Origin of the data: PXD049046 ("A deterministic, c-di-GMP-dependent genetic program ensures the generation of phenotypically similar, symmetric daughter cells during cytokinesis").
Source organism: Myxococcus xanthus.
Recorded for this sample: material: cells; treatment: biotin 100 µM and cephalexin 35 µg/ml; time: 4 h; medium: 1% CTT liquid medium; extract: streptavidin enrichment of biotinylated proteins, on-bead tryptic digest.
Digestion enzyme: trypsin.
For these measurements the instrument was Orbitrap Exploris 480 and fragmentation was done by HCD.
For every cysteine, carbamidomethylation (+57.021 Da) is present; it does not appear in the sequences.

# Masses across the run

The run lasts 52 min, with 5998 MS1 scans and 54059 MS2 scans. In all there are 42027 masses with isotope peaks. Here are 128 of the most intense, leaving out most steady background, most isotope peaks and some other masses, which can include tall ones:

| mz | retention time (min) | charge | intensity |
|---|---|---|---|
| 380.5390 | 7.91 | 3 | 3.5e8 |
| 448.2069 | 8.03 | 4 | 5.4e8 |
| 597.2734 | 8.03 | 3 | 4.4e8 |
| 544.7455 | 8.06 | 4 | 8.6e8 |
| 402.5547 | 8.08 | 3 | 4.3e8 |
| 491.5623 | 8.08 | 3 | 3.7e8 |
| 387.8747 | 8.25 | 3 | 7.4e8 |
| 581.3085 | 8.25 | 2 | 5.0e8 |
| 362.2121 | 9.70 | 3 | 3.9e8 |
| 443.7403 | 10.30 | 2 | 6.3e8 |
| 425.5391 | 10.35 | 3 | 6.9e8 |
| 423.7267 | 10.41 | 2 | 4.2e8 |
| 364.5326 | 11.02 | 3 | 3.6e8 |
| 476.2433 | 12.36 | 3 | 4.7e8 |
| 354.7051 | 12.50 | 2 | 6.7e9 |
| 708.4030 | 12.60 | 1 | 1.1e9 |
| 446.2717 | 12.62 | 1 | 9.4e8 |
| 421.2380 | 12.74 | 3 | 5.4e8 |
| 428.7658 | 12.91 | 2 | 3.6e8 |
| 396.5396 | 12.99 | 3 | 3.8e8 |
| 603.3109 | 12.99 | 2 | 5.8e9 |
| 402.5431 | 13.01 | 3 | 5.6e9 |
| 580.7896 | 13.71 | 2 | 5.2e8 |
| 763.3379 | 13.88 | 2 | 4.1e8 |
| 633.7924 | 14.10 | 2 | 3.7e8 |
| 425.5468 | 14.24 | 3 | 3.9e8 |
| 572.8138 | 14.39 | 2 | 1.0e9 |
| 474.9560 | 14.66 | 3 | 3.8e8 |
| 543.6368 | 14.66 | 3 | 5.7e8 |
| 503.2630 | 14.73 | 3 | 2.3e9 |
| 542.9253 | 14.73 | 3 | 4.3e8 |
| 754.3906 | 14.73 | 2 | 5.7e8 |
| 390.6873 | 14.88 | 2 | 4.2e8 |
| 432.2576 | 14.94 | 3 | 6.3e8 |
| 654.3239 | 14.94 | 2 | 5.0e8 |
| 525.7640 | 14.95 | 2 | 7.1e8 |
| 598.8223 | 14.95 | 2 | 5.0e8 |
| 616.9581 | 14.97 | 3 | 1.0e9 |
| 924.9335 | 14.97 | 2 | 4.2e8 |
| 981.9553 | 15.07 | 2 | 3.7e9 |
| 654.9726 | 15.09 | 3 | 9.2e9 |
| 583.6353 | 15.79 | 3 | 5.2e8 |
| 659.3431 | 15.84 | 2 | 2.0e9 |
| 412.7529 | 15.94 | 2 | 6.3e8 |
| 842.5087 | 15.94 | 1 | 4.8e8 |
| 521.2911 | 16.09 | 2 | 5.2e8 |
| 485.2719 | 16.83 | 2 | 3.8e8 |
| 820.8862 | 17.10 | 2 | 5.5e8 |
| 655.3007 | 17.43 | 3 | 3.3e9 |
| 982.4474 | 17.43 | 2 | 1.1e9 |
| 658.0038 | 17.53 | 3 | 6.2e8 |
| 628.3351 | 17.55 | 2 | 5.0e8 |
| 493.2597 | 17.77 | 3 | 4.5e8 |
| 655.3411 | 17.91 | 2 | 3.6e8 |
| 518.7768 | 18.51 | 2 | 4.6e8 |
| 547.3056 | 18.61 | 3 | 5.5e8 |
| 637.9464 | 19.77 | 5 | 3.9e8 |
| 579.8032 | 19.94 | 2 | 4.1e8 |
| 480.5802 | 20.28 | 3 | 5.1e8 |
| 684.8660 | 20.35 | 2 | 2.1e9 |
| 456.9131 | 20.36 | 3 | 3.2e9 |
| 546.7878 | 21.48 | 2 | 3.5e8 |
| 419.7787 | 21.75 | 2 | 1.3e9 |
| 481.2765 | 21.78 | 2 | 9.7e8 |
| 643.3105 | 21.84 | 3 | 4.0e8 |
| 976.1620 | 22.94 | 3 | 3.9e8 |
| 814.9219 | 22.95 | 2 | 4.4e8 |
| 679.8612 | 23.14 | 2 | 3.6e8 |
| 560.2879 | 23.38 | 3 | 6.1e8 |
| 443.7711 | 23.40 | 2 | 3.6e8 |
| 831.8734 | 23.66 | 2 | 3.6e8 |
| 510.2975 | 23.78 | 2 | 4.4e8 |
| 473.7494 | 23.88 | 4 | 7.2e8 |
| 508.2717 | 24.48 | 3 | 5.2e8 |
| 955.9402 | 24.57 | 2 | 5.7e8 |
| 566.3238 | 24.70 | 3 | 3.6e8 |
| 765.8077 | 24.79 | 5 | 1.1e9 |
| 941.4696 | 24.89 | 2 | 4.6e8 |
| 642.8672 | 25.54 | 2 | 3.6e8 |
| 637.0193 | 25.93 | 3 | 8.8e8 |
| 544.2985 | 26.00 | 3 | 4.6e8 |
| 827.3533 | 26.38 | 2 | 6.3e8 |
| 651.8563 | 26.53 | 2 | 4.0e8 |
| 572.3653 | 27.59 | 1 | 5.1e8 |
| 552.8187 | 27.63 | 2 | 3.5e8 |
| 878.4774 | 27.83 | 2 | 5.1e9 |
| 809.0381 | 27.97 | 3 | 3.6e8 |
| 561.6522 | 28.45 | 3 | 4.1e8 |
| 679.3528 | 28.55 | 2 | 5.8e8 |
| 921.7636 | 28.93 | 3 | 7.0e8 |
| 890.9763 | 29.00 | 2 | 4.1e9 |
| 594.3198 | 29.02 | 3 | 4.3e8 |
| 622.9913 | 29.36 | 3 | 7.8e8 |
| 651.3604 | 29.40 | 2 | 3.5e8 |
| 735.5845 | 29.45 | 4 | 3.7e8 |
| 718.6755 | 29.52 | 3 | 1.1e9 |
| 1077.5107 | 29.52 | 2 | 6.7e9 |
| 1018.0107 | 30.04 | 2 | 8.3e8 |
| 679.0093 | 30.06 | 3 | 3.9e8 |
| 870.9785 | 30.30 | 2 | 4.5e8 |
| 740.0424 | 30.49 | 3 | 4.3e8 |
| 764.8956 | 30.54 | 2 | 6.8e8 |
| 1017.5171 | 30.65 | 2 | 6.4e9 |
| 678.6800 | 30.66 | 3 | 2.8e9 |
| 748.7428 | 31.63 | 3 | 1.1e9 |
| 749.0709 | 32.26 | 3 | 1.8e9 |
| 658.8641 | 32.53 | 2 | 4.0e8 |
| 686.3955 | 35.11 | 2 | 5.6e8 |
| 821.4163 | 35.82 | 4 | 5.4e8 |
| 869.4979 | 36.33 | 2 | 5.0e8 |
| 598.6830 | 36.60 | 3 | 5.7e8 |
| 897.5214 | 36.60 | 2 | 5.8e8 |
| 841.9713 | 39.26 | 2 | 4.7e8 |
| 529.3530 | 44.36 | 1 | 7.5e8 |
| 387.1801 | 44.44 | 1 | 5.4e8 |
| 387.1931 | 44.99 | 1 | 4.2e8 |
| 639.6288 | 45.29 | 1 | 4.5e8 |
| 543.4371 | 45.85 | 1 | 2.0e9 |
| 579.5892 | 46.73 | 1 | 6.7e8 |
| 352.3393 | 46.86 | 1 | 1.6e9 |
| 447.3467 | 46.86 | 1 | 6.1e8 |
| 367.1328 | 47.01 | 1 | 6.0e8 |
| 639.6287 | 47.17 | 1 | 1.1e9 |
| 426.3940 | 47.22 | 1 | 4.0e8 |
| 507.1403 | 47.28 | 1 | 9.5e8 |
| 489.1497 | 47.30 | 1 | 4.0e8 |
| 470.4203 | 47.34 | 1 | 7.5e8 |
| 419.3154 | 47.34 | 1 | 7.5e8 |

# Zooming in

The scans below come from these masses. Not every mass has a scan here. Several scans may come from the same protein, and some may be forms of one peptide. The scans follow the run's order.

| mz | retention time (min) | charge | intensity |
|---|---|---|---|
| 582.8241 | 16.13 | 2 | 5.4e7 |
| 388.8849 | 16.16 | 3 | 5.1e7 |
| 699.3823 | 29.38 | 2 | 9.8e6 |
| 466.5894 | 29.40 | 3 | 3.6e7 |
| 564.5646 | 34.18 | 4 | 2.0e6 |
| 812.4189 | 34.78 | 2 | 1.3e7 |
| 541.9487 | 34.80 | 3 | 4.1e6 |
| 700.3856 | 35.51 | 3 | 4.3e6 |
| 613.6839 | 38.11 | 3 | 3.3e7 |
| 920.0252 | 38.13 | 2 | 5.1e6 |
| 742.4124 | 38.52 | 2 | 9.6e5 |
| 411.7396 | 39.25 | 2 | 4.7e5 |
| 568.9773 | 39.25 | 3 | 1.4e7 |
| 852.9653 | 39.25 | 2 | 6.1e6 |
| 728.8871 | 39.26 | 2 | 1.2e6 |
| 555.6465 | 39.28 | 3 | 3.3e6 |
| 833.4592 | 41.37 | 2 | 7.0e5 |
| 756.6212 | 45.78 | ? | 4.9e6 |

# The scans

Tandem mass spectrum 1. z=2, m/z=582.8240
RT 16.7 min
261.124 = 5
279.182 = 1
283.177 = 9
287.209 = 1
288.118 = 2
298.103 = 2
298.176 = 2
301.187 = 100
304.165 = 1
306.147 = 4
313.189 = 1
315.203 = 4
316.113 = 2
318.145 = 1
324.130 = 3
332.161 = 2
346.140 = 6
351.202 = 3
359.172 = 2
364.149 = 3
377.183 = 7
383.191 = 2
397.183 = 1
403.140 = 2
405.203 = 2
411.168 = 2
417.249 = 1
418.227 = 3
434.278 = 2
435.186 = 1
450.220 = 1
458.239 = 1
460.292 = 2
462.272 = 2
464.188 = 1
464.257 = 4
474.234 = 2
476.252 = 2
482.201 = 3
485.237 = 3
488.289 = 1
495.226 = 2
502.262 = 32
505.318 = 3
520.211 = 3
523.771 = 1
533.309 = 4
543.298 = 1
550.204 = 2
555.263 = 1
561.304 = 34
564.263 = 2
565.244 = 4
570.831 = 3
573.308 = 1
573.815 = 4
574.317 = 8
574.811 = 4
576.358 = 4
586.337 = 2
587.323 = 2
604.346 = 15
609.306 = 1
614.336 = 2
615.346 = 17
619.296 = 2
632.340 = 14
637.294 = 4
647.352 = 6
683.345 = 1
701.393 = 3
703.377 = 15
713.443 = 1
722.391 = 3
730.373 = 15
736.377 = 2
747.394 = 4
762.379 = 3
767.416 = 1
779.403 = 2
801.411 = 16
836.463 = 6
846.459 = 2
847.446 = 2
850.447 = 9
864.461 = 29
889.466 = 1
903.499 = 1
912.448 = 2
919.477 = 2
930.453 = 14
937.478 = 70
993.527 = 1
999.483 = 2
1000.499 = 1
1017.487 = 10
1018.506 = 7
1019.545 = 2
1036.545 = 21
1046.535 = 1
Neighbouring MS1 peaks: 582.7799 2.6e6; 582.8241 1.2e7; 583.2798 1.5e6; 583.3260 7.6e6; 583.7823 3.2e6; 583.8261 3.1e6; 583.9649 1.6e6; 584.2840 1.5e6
Candidates, best first: {"KVSFAAPYPGK": "99%"}
Peaks accounted for: int. PY (261.12); y3-H2O (283.18); a3 (287.21); b3-NH3 (298.18); y3 (301.19); int. SFA (306.15); b3 (315.20); int. YPG (318.15); int. APY (332.16); b7(2+) (351.20); int. SFAA (377.18); a4 (434.28); b4 (462.27); b5 (533.31); y5 (561.30); parent-H2O(2+) (573.82); b6-H2O (586.34); b6-NH3 (587.32); b6 (604.35); y6 (632.34); b7 (701.39); y7 (703.38); a8 (836.46); b8-H2O (846.46); y8 (850.45); b8 (864.46); y9 (937.48); y10 (1036.55)

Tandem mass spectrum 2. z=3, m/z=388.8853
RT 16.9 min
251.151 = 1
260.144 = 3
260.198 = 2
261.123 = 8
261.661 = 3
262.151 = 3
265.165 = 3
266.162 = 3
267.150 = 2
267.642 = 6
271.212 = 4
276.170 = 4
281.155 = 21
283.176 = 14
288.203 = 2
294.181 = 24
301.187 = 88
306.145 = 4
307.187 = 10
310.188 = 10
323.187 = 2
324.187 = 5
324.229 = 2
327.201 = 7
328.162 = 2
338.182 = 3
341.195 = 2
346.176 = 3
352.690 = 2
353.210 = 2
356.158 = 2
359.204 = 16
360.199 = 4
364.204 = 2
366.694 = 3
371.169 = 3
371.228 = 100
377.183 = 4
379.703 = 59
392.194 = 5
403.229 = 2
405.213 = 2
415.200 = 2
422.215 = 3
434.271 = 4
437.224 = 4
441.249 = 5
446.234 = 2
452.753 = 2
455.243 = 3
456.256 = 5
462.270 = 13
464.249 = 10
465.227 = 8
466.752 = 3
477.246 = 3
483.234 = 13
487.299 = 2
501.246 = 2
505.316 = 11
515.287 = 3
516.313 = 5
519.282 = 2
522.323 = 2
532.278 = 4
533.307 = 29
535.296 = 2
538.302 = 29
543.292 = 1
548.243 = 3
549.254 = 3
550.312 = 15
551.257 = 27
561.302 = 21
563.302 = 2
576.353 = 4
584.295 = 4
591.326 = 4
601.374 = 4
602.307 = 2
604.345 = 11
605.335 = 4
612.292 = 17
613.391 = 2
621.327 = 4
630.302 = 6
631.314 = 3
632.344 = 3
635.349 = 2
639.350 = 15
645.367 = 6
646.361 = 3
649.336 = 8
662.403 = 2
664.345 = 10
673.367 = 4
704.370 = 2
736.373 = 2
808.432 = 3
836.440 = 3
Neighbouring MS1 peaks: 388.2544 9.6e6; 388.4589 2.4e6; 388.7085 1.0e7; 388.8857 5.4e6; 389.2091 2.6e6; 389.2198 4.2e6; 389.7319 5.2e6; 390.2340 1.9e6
Same neutral mass as scan 1, in a different charge state and at about the same time. Recurring here: scan 1's b4, b5, b6, y3, y5 and y6.
Candidates, best first: {"KVSFAAPYPGK": "99%"}
Peaks accounted for: y5(2+) (281.16); y3-H2O (283.18); y3 (301.19); int. SFA (306.15); int. SFAA (377.18); int. VSFA (405.21); int. PYPG (415.20); b4 (462.27); y4 (464.25); a5 (505.32); b5 (533.31); y5 (561.30); a6 (576.35); b6 (604.35); y6 (632.34)

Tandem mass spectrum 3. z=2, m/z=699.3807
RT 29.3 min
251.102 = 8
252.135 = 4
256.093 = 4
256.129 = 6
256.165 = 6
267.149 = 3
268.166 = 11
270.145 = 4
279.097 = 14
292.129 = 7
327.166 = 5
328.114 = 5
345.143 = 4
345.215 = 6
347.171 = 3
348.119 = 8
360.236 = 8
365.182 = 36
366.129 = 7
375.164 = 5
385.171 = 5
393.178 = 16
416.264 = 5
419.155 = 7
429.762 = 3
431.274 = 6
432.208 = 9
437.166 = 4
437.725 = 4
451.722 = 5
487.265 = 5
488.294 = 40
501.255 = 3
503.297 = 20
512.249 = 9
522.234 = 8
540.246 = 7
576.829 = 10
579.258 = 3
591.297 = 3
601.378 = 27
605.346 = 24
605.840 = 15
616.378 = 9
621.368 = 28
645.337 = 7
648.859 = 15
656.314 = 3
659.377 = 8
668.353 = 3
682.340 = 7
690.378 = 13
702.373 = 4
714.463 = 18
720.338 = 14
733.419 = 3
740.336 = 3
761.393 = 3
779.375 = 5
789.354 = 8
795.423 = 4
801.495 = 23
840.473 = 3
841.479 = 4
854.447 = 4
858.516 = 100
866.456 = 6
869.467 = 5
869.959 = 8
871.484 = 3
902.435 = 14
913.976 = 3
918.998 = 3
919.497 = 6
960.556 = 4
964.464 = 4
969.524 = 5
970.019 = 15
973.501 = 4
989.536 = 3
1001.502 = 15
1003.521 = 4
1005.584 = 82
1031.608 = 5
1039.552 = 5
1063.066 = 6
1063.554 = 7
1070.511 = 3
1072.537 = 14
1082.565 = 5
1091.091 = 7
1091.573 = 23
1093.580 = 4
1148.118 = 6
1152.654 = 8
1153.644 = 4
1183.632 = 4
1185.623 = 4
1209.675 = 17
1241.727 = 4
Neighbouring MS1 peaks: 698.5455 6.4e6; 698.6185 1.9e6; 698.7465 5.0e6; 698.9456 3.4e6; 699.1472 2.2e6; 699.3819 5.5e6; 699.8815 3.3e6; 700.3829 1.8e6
Candidates, best first: {"TSGFFGSLLGAGKR": "99%"}
Peaks accounted for: int. SGF (292.13); y3 (360.24); a4 (365.18); b4-H2O (375.16); b4 (393.18); y9(2+) (429.76); y4 (431.27); y5 (488.29); y10(2+) (503.30); a5 (512.25); b5-H2O (522.23); b5 (540.25); y11(2+) (576.83); b6-H2O (579.26); y6 (601.38); y12(2+) (605.35); y13(2+) (648.86); parent-H2O(2+) (690.38); y7 (714.46); b8-H2O (779.38); y8 (801.50); y9 (858.52); y10 (1005.58); y11 (1152.65); y12 (1209.68)

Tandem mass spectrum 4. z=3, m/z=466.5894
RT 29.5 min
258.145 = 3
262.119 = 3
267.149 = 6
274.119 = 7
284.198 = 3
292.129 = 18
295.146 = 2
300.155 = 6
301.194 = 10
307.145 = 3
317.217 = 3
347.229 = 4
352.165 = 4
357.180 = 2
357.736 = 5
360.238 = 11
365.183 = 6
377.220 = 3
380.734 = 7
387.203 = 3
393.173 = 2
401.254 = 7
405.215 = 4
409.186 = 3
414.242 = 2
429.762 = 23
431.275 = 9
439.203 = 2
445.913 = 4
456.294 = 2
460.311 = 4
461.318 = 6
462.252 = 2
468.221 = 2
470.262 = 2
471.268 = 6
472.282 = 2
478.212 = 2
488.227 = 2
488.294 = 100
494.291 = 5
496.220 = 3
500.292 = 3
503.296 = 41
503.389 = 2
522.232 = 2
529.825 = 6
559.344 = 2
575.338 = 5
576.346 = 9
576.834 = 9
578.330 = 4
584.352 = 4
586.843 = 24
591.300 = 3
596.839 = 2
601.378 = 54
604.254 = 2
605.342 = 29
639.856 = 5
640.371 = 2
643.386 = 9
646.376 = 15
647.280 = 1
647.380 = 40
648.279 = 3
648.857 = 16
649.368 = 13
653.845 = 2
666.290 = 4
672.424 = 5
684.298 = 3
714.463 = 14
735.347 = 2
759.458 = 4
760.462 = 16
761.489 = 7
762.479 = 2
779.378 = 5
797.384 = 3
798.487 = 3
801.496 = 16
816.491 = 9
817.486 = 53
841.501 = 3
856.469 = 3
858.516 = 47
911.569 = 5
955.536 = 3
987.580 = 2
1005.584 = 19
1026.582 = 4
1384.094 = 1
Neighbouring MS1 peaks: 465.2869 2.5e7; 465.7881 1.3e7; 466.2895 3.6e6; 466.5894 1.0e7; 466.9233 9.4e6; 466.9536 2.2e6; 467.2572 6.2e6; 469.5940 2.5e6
The same neutral mass as scan 3, at another charge and at about the same time. Shared peaks include that scan's y8, y9, y9(2+), y10, y10(2+), y11(2+), y12(2+) and y13(2+).
Candidates, best first: {"TSGFFGSLLGAGKR": "99%"}
Peaks accounted for: int. GSL (258.15); int. FF-CO (267.15); int. SGF-H2O (274.12); int. SGF (292.13); int. FF (295.15); y6(2+) (301.19); int. GFF (352.17); y7(2+) (357.74); y3 (360.24); a4 (365.18); b4 (393.17); y8(2+) (401.25); int. FGSL (405.22); int. GFFG (409.19); y4-NH3 (414.24); y9(2+) (429.76); y4 (431.28); y5-NH3 (471.27); y5 (488.29); y10-H2O(2+) (494.29); y10(2+) (503.30); b5-H2O (522.23); y11(2+) (576.83); y6-NH3 (584.35); y6 (601.38); y12(2+) (605.34); y13-H2O(2+) (639.86); y13(2+) (648.86); b7-H2O (666.29); b7 (684.30); y7 (714.46); b8-H2O (779.38); b8 (797.38); y8 (801.50); y9 (858.52); y10-H2O (987.58); y10 (1005.58)
Probable second peptide in the scan: LGIADLLSK (2+), giving b3 (284.20); y3 (347.23); y4 (460.31); b5 (470.26); y5 (575.34); y6 (646.38); y7 (759.46)

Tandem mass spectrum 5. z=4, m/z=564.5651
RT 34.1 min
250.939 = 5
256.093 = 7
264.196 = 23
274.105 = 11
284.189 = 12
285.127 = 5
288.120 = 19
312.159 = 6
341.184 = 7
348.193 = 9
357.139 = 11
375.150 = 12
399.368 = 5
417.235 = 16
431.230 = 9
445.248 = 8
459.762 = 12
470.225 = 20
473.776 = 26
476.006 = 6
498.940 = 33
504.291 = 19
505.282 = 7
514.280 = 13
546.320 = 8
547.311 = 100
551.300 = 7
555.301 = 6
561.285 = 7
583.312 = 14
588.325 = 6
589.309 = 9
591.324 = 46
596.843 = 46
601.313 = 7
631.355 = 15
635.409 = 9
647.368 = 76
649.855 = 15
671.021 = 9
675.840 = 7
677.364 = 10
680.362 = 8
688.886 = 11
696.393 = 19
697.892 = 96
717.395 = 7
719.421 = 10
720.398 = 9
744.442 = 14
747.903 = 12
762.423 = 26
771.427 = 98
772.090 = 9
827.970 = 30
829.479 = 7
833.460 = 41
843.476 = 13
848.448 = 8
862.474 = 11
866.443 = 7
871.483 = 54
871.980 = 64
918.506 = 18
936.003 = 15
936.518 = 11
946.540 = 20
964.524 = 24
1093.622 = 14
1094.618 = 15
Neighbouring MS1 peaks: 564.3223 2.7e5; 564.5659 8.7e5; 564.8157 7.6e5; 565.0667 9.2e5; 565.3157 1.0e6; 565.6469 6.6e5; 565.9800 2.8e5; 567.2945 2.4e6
Candidates, best first: {"LLTGESLFTTVFLNKSGSGKR": "99%"}
Peaks accounted for: int. GES-H2O (256.09); int. GES (274.11); int. TGE (288.12); int. SLF (348.19); int. TGES (375.15); y8(2+) (417.24); y9(2+) (473.78); y5 (504.29); b5 (514.28); y10(2+) (547.31); b6-H2O (583.31); y11-NH3(2+) (588.33); y6 (591.32); y11(2+) (596.84); b6 (601.31); y12(2+) (647.37); y13-H2O(2+) (688.89); b7-H2O (696.39); y13(2+) (697.89); y7 (719.42); y14-H2O(2+) (762.42); y14(2+) (771.43); y15(2+) (827.97); y8 (833.46); b8-H2O (843.48); y16-H2O(2+) (862.47); y16(2+) (871.48); y16(2+) iso1 (871.98); y17(2+) (936.00); y9 (946.54); y18(2+) (964.52); y10 (1093.62); y10 iso1 (1094.62)

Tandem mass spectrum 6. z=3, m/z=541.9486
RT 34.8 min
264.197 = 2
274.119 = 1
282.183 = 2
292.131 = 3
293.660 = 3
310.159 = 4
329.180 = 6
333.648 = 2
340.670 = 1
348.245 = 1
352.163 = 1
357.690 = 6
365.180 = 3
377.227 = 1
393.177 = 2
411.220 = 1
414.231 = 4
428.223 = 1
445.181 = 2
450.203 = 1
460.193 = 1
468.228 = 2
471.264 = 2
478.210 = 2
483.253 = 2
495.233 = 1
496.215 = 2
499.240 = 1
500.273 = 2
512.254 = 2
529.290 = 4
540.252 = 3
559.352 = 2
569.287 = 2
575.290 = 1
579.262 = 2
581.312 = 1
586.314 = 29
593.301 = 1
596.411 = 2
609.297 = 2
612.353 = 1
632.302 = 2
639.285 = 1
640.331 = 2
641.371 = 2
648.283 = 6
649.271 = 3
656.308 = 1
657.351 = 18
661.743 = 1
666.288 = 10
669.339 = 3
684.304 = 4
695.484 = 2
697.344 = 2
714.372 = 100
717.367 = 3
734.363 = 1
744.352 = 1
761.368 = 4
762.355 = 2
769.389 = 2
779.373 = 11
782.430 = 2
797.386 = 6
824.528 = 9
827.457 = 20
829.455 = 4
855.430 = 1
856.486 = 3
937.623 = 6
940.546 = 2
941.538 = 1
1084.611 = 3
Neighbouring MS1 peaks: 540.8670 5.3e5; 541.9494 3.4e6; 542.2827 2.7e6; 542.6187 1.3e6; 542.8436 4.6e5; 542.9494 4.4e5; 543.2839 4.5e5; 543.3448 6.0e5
Relative to scan 3, the neutral mass is about 226.08 Da heavier. Shared peaks include scan 3's b4 and b5. Moved by the same mass: that scan's y3 to 586.31, y4 to 657.35, y5 to 714.37, y6 to 827.46, y7 to 940.55.
Candidates, best first: {"TSGFFGSLLGAGK(+226.08)R": "90%"}
Peaks accounted for: int. SGF-H2O (274.12); int. SGF (292.13); y3(2+) (293.66); y4(2+) (329.18); int. GFF (352.16); y5(2+) (357.69); a4 (365.18); b4 (393.18); y6(2+) (414.23); a5 (512.25); y2 (529.29); b5 (540.25); y3-NH3 (569.29); b6-H2O (579.26); y3 (586.31); y4-NH3 (640.33); a7 (656.31); y4 (657.35); b7-H2O (666.29); b7 (684.30); y5-NH3 (697.34); y5 (714.37); a8 (769.39); b8-H2O (779.37); b8 (797.39); y6 (827.46); y7 (940.55)

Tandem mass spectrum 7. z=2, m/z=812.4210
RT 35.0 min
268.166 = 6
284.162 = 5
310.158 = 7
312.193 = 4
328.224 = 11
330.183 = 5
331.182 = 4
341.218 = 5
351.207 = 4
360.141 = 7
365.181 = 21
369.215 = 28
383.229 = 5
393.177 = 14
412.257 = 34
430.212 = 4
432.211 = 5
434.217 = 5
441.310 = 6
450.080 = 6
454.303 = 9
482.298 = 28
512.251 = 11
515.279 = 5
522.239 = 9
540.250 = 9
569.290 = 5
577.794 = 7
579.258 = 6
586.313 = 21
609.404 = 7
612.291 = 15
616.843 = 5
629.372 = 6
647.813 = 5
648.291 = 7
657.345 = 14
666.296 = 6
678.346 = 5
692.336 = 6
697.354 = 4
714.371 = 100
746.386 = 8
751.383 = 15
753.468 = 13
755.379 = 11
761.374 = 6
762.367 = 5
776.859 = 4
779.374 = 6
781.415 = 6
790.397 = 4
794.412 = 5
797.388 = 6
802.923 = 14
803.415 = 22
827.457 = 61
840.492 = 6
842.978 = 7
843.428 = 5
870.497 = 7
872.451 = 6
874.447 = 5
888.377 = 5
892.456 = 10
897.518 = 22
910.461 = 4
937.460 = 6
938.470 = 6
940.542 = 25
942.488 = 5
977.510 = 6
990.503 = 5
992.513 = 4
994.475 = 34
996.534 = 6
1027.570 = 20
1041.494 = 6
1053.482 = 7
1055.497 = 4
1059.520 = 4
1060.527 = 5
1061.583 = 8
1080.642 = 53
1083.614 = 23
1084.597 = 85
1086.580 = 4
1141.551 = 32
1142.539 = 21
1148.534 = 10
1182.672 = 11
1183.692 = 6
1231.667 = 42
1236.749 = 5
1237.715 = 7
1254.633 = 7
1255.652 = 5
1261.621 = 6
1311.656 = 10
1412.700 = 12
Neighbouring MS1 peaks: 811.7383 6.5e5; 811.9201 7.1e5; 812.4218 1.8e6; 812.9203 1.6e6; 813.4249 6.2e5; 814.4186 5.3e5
The same neutral mass as scan 6, in a different charge state and at about the same time. Shared peaks include that scan's b4, b5, b8, y3, y4, y5, y6 and y7.
Candidates, best first: {"TSGFFGSLLGAGK(+226.08)R": "90%"}
Peaks accounted for: a4 (365.18); b4 (393.18); a5 (512.25); b5-H2O (522.24); b5 (540.25); y3-NH3 (569.29); b6-H2O (579.26); y3 (586.31); y4 (657.35); b7-H2O (666.30); y5-NH3 (697.35); y5 (714.37); b8-H2O (779.37); b8 (797.39); parent-H2O(2+) (803.42); y6 (827.46); b9-H2O (892.46); b9 (910.46); y7 (940.54); y8 (1027.57); y9 (1084.60); y10 (1231.67)

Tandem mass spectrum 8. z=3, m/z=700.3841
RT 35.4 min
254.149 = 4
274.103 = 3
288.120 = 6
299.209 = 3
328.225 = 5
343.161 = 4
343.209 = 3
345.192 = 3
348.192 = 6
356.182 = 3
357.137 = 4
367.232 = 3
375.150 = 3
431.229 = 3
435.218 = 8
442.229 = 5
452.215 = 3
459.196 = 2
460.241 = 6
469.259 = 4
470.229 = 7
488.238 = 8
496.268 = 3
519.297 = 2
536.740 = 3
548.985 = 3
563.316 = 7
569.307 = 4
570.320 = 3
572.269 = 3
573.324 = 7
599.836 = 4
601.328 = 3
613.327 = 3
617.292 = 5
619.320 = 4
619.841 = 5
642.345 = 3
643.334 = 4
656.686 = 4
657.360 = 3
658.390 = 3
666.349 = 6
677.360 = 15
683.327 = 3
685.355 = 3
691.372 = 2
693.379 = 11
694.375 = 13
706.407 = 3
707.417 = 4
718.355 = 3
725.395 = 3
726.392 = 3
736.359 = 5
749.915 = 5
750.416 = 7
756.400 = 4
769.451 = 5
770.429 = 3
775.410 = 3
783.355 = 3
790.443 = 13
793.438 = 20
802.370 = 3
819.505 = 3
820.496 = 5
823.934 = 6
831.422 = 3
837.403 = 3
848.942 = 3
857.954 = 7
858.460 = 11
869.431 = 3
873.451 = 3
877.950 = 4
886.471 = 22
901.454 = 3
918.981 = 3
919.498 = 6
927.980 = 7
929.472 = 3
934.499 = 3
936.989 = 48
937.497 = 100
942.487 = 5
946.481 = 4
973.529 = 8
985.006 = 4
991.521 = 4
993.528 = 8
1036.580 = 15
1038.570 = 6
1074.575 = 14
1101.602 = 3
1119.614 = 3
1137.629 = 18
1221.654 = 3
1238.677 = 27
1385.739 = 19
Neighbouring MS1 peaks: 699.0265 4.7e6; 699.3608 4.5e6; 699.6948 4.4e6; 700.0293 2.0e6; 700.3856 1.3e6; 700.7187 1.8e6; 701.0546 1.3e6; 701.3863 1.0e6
Relative to scan 5, the neutral mass is about 156.10 Da lighter. Moved by the same mass: scan 5's y5 to 348.19 (y4 here), y6 to 435.22 (y5 here), y7 to 563.32 (y6 here), y8 to 677.36 (y7 here), y9 to 790.44 (y8 here).
Candidates, best first: {"LLTGESLFTTVFLNKSGSGK": "99%"}
Peaks accounted for: int. GES (274.10); int. TGE (288.12); b3 (328.23); y4 (348.19); b4-H2O (367.23); int. TGES (375.15); y5 (435.22); y9(2+) (469.26); b5-H2O (496.27); y6 (563.32); y11(2+) (569.31); a6 (573.32); b6 (601.33); y12(2+) (619.84); y7 (677.36); y13(2+) (693.38); parent-H2O(3+) (694.38); y14(2+) (749.92); y14(2+) iso1 (750.42); y8 (790.44); y15(2+) (793.44); y16-H2O(2+) (848.94); y16(2+) (857.95); y16(2+) iso1 (858.46); y17-NH3(2+) (877.95); y17(2+) (886.47); y9-H2O (919.50); y18-H2O(2+) (927.98); y18(2+) (936.99); y9 (937.50); y19-NH3(2+) (985.01); y19(2+) (993.53); y10 (1036.58); y11-H2O (1119.61); y11 (1137.63); y12-NH3 (1221.65); y12 (1238.68); y13 (1385.74)

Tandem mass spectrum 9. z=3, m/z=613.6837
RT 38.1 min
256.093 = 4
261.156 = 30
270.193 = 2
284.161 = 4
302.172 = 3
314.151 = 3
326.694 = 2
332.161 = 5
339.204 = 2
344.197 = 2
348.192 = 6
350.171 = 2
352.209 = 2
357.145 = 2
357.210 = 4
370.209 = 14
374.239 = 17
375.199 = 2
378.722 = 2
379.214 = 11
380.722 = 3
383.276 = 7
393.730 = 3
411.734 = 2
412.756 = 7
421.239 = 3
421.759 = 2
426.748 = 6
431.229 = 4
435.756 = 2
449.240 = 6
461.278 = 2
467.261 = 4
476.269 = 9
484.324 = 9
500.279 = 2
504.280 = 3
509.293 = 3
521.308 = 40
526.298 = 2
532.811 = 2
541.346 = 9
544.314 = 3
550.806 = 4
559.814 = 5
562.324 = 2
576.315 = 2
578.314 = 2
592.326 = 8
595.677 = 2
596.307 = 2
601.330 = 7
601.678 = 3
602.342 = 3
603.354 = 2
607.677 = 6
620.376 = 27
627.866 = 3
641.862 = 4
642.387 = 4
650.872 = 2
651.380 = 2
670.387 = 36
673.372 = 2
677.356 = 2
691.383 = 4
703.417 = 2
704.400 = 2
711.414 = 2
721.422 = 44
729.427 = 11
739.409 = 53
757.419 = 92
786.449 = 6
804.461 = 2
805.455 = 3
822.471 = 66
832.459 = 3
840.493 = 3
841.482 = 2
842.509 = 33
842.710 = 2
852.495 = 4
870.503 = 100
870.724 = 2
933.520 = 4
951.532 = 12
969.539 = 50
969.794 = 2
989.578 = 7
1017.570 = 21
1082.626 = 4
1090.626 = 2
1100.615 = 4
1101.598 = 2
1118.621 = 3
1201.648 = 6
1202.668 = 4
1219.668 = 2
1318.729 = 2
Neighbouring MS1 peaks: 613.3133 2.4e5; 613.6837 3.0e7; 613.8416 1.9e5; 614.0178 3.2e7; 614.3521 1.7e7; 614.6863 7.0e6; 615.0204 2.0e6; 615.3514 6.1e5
Candidates, best first: {"RLLTGESLFTTVFLNK": "99%"}
Peaks accounted for: y2 (261.16); b2 (270.19); int. TTV-H2O (284.16); int. TTV (302.17); b6-H2O(2+) (326.69); int. FTT-H2O (332.16); int. SLF (348.19); int. FTT (350.17); y6-H2O(2+) (352.21); y3-NH3 (357.21); b7-H2O(2+) (370.21); y3 (374.24); int. FLN (375.20); b7(2+) (379.21); b3 (383.28); y7(2+) (411.73); b8-H2O(2+) (426.75); b8(2+) (435.76); int. SLFT (449.24); int. TVFL (461.28); y8-H2O(2+) (476.27); b4 (484.32); b9-H2O(2+) (500.28); y4-NH3 (504.28); b9(2+) (509.29); y4 (521.31); y9-H2O(2+) (532.81); b5 (541.35); b10-H2O(2+) (550.81); b10(2+) (559.81); b11-H2O(2+) (601.33); y5-NH3 (603.35); parent-H2O(3+) (607.68); y5 (620.38); b12-H2O(2+) (650.87); b6 (670.39); y6-H2O (703.42); y6-NH3 (704.40); y6 (721.42); a7 (729.43); b7-H2O (739.41); b7 (757.42); y7-H2O (804.46); y7 (822.47); a8 (842.51); b8-H2O (852.50); b8 (870.50); y8-H2O (951.53); y8 (969.54); a9 (989.58); b9 (1017.57); y9 (1082.63); a10 (1090.63); b10-H2O (1100.62); b10-NH3 (1101.60); b10 (1118.62); b11-H2O (1201.65); b11 (1219.67); b12 (1318.73)

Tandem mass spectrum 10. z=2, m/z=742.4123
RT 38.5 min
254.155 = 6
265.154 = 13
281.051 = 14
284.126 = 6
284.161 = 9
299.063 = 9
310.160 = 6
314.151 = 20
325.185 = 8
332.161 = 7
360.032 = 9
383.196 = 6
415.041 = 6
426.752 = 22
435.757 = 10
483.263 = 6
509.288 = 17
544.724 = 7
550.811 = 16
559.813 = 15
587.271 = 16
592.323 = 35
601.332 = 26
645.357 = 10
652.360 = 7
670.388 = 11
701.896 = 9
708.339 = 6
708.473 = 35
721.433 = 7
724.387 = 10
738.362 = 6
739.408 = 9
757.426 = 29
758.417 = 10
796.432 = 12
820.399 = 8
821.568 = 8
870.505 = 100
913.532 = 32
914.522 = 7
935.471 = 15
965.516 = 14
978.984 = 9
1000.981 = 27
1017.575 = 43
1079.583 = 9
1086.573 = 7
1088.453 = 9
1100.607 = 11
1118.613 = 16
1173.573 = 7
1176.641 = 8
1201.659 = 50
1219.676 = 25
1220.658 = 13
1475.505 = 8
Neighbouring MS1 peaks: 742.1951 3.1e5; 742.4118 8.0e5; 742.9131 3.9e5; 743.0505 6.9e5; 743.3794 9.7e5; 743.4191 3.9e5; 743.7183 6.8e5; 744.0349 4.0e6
Relative to scan 9, the neutral mass is about 355.22 Da lighter. The peaks in common include that scan's b7, b8, b8(2+), b9, b9(2+), b10, b10(2+) and b11. Shifted by that mass: scan 9's y5 to 265.15 (y2 here).
Candidates, best first: {"RLLTGESLFTTVF": "99%"}
Peaks accounted for: y2 (265.15); b8-H2O(2+) (426.75); b8(2+) (435.76); b9(2+) (509.29); b10-H2O(2+) (550.81); b10(2+) (559.81); b11-H2O(2+) (601.33); b6 (670.39); b7-H2O (739.41); b7 (757.43); y7-H2O (796.43); b8 (870.51); b9 (1017.58); b10-H2O (1100.61); b10 (1118.61); b11-H2O (1201.66); b11 (1219.68)

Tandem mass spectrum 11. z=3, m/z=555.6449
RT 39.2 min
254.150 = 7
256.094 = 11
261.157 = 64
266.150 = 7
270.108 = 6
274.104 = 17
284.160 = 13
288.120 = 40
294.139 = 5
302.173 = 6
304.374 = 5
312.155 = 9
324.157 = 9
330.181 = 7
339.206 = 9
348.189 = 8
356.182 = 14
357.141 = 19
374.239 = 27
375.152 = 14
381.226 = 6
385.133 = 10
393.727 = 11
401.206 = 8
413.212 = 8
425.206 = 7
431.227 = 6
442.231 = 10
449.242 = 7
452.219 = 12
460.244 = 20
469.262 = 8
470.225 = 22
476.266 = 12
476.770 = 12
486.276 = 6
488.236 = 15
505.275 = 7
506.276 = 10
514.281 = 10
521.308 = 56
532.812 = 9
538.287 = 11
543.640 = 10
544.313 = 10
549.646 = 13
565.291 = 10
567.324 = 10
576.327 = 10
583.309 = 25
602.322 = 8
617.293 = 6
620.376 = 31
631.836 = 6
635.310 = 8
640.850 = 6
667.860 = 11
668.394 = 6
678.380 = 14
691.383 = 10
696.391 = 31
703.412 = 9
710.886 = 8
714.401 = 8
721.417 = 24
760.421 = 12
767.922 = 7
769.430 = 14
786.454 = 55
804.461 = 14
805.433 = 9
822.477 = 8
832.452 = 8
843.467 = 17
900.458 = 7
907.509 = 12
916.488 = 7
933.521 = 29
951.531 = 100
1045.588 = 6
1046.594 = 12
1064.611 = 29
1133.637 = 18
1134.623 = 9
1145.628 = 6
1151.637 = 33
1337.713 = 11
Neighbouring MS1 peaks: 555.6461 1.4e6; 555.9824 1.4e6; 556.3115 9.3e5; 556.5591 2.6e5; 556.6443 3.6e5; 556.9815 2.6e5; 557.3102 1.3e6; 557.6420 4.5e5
Compared with scan 9, this peptide measures about 174.12 Da lighter. Shared peaks include scan 9's y2, y3, y4, y5 and y6.
Candidates, best first: {"LLTGESLFT(-18.01)TVFLNK": "75%", "LLTGESLFTT(-18.01)VFLNK": "10%"}
The site of the modification is ambiguous.
Peaks accounted for under the best match: int. GES-H2O (256.09); y2 (261.16); int. T(-18.01)TV-H2O (266.15); int. TGE-H2O (270.11); int. GES (274.10); int. T(-18.01)TV (284.16); int. TGE (288.12); y5-NH3(2+) (302.17); int. SLF-H2O (330.18); int. SLF (348.19); y3 (374.24); int. TGES (375.15); y7-H2O(2+) (393.73); int. SLFT(-18.01) (431.23); y8(2+) (476.27); y8(2+) iso1 (476.77); b5 (514.28); y4 (521.31); y9(2+) (532.81); parent-H2O(3+) (549.65); y10-H2O(2+) (567.32); y10(2+) (576.33); b6-H2O (583.31); y5 (620.38); y11-H2O(2+) (631.84); y11(2+) (640.85); b7-H2O (696.39); y6-H2O (703.41); y13-H2O(2+) (710.89); b7 (714.40); y6 (721.42); y14-NH3(2+) (767.92); y7-H2O (786.45); y7 (804.46); b8-H2O (843.47); y8-H2O (933.52); y8 (951.53); y9-H2O (1046.59); y9 (1064.61); y10-H2O (1133.64); y10-NH3 (1134.62); y10 (1151.64); y12 (1337.71)

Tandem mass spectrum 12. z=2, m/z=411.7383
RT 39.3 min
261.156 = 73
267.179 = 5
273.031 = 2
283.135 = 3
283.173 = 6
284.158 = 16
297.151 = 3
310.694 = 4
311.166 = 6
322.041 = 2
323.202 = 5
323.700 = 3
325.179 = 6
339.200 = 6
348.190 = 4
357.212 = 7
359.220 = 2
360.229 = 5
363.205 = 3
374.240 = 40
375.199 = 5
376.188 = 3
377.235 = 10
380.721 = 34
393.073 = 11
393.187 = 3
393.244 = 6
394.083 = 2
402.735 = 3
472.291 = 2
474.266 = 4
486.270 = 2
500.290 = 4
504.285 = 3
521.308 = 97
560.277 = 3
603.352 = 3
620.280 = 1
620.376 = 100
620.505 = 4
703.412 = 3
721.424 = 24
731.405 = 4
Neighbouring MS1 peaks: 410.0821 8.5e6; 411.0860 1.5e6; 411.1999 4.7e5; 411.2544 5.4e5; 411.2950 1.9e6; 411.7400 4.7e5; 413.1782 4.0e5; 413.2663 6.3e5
Compared with scan 9, this peptide measures about 1016.57 Da lighter. Shared peaks include that scan's y2, y3, y4, y5 and y6.
Candidates, best first: {"TTVFLNK": "99%"}
Peaks accounted for: y2 (261.16); b3-H2O (284.16); y5(2+) (310.69); int. TVF (348.19); y3-NH3 (357.21); int. VFL (360.23); y3 (374.24); parent-H2O(2+) (402.74); y4-NH3 (504.29); y4 (521.31); y5-NH3 (603.35); y5 (620.38); y6-H2O (703.41); y6 (721.42)

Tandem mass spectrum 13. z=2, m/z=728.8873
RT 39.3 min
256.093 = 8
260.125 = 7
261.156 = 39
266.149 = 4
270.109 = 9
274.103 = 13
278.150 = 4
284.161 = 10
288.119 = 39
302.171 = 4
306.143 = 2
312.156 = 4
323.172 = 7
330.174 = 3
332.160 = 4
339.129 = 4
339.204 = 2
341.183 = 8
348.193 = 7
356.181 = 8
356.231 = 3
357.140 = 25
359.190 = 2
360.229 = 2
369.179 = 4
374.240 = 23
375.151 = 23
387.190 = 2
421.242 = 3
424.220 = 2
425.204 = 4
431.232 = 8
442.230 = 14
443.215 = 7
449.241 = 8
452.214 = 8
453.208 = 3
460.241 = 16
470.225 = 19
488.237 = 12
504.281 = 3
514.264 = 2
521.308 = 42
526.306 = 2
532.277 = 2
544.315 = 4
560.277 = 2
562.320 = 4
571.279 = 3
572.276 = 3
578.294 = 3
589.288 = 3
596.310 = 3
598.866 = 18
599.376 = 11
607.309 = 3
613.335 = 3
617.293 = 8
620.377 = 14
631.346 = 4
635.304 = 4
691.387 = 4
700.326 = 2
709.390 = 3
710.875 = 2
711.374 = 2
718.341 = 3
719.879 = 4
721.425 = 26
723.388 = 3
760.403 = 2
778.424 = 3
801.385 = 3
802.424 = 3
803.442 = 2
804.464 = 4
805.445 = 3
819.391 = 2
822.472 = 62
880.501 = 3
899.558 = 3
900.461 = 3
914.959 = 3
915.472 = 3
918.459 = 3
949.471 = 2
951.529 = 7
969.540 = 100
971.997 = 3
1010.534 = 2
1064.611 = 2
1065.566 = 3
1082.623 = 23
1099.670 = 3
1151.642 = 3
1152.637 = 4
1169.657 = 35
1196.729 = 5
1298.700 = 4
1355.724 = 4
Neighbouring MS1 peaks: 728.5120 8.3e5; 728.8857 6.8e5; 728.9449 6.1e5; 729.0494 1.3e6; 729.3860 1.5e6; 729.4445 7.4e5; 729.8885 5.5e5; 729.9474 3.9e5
Relative to scan 9, the neutral mass is about 382.27 Da lighter. Recurring here: that scan's y2, y3, y4, y5, y6, y7, y8 and y9. Moved by the same mass: scan 9's b6 to 288.12 (b3 here), b7 to 375.15 (b4 here), b8 to 488.24 (b5 here), b9 to 635.30 (b6 here).
Candidates, best first: {"TGESLFTTVFLNK": "99%"}
Peaks accounted for: int. GES-H2O (256.09); a3 (260.13); y2 (261.16); b3-H2O (270.11); int. GES (274.10); int. TTV-H2O (284.16); b3 (288.12); int. TTV (302.17); int. SLF (348.19); y3-H2O (356.23); b4-H2O (357.14); int. VFL (360.23); y3 (374.24); b4 (375.15); int. GESL (387.19); int. SLFT (449.24); a5 (460.24); b5-H2O (470.23); b5 (488.24); y4-NH3 (504.28); y4 (521.31); a6 (607.31); b6-H2O (617.29); y5 (620.38); b6 (635.30); b7-H2O (718.34); parent-H2O(2+) (719.88); y6 (721.43); y7-H2O (804.46); y7-NH3 (805.45); b8-H2O (819.39); y7 (822.47); b9-H2O (918.46); y8-H2O (951.53); y8 (969.54); y9-H2O (1064.61); y9 (1082.62); y10-H2O (1151.64); y10-NH3 (1152.64); y10 (1169.66); y11 (1298.70); y12 (1355.72)

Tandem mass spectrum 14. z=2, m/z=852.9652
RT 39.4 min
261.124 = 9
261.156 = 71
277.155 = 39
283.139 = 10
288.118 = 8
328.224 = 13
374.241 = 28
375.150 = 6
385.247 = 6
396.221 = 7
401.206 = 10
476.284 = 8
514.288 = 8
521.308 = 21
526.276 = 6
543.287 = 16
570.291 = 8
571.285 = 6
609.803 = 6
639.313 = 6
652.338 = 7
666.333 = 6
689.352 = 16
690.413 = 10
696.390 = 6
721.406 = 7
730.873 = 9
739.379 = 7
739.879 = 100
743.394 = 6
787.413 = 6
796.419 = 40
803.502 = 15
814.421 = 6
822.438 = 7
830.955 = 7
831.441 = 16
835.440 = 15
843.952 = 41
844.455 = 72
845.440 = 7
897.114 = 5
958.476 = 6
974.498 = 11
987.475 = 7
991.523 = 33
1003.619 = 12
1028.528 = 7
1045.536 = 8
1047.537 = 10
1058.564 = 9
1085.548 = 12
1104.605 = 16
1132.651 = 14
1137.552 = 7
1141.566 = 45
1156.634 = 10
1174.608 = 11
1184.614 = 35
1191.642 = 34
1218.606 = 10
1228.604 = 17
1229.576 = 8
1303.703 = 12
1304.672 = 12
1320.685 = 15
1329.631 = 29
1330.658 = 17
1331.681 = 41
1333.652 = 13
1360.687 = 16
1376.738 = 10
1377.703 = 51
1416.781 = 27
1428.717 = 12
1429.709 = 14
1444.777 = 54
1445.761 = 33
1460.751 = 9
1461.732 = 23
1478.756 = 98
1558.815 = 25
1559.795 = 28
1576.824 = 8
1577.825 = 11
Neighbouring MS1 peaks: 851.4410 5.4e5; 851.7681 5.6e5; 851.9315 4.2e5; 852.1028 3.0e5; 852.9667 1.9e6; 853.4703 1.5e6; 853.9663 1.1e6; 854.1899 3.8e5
Candidates, best first: unidentified

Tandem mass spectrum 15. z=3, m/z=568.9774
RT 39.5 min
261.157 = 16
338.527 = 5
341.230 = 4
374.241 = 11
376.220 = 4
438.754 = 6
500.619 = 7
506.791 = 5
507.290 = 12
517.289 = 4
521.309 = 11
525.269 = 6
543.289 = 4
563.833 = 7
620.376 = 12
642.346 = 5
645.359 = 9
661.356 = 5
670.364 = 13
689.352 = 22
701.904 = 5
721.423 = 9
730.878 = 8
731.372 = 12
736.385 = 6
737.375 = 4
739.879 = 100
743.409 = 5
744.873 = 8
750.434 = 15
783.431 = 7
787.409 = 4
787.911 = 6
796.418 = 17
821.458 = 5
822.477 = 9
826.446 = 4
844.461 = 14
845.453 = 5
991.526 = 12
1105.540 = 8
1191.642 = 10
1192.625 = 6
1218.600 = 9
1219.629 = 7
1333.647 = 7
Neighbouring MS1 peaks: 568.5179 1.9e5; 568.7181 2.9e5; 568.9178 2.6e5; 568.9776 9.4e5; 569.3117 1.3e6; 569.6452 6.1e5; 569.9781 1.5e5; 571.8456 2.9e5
Compared with scan 9, this peptide measures about 134.12 Da lighter. Recurring here: scan 9's y2, y3, y4, y5, y6 and y7. Moved by the same mass: scan 9's b8 to 736.39 (b7 here).
Candidates, best first: {"LLTGESLFTTVFLNK with a sodium ion in place of a proton (+21.982 Da) (unlocalised)": "90%"}
Peaks accounted for: y2 (261.16); y3 (374.24); y4 (521.31); y5 (620.38); y12(2+) (689.35); y6 (721.42); y13-H2O(2+) (730.88); y13-NH3(2+) (731.37); b7 (736.39); y13(2+) (739.88); y14-H2O(2+) (787.41); y14-NH3(2+) (787.91); y14(2+) (796.42); y7 (822.48)

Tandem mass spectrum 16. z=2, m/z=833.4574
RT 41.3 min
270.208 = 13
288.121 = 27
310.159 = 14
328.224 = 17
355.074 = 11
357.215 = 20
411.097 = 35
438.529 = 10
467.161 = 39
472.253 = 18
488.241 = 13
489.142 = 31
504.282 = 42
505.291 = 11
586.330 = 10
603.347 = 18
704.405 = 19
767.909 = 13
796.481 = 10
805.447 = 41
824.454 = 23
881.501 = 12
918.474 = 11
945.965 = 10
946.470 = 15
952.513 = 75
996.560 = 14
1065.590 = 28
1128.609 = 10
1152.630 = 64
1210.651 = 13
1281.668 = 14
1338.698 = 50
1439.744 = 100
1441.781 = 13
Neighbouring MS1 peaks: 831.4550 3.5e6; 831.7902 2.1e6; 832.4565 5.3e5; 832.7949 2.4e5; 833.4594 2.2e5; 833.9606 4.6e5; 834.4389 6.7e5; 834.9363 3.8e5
Compared with scan 8, the neutral mass is about 433.23 Da lighter. Shared peaks include scan 8's b3. Shifted by that mass: that scan's y8 to 357.22 (y3 here), y10 to 603.35 (y5 here), y11 to 704.41 (y6 here), y12 to 805.45 (y7 here), y13 to 952.51 (y8 here).
Candidates, best first: {"LLTGESLFTTVFLN(-17.03)K": "75%"}
Peaks accounted for: int. TGE (288.12); b3 (328.22); y3 (357.22); y4 (504.28); y5-NH3 (586.33); y5 (603.35); y6 (704.41); y14-H2O(2+) (767.91); y7 (805.45); parent-H2O(2+) (824.45); y8 (952.51); y9 (1065.59); y10 (1152.63); y11 (1281.67); y12 (1338.70); y13 (1439.74)

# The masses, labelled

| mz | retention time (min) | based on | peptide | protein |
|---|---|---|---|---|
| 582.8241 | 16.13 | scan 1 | KVSFAAPYPGK | TIGR00266 family protein (Q1DF90) |
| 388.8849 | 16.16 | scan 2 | KVSFAAPYPGK | TIGR00266 family protein (Q1DF90) |
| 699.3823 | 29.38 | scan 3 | TSGFFGSLLGAGKR | TIGR00266 family protein (Q1DF90) |
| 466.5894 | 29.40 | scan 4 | TSGFFGSLLGAGKR | TIGR00266 family protein (Q1DF90) |
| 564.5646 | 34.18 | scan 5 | LLTGESLFTTVFLNKSGSGKR | TIGR00266 family protein (Q1DF90) |
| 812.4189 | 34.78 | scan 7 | TSGFFGSLLGAGK(+226.08)R | TIGR00266 family protein (Q1DF90) |
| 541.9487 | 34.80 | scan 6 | TSGFFGSLLGAGK(+226.08)R | TIGR00266 family protein (Q1DF90) |
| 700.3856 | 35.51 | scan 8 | LLTGESLFTTVFLNKSGSGK | TIGR00266 family protein (Q1DF90) |
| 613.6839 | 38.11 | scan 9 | RLLTGESLFTTVFLNK | TIGR00266 family protein (Q1DF90) |
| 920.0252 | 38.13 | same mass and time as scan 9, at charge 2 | RLLTGESLFTTVFLNK | TIGR00266 family protein (Q1DF90) |
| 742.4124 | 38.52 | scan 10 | RLLTGESLFTTVF | TIGR00266 family protein (Q1DF90) |
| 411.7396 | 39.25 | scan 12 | TTVFLNK | TIGR00266 family protein (Q1DF90) |
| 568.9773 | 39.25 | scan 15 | LLTGESLFTTVFLNK plus a sodium ion in place of a proton (+21.982 Da), site not determined | TIGR00266 family protein (Q1DF90) |
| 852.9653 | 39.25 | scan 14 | unlabelled | - |
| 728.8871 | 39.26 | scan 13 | TGESLFTTVFLNK | TIGR00266 family protein (Q1DF90) |
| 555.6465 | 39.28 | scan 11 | LLTGESLFT(-18.01)TVFLNK (site uncertain) | TIGR00266 family protein (Q1DF90) |
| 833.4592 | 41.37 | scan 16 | LLTGESLFTTVFLN(-17.03)K (uncertain) | TIGR00266 family protein (Q1DF90), if the peptide is right |
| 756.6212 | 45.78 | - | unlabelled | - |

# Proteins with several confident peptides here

- Scans 1, 2, 3, 4, 5, 6, 7, 8, 9, 10, 11, 12, 13 and 15: 9 peptides of TIGR00266 family protein (MXAN_0412, Q1DF90). These scans cover residues 56-101 of its 265 residues. Scan 16 may belong here too.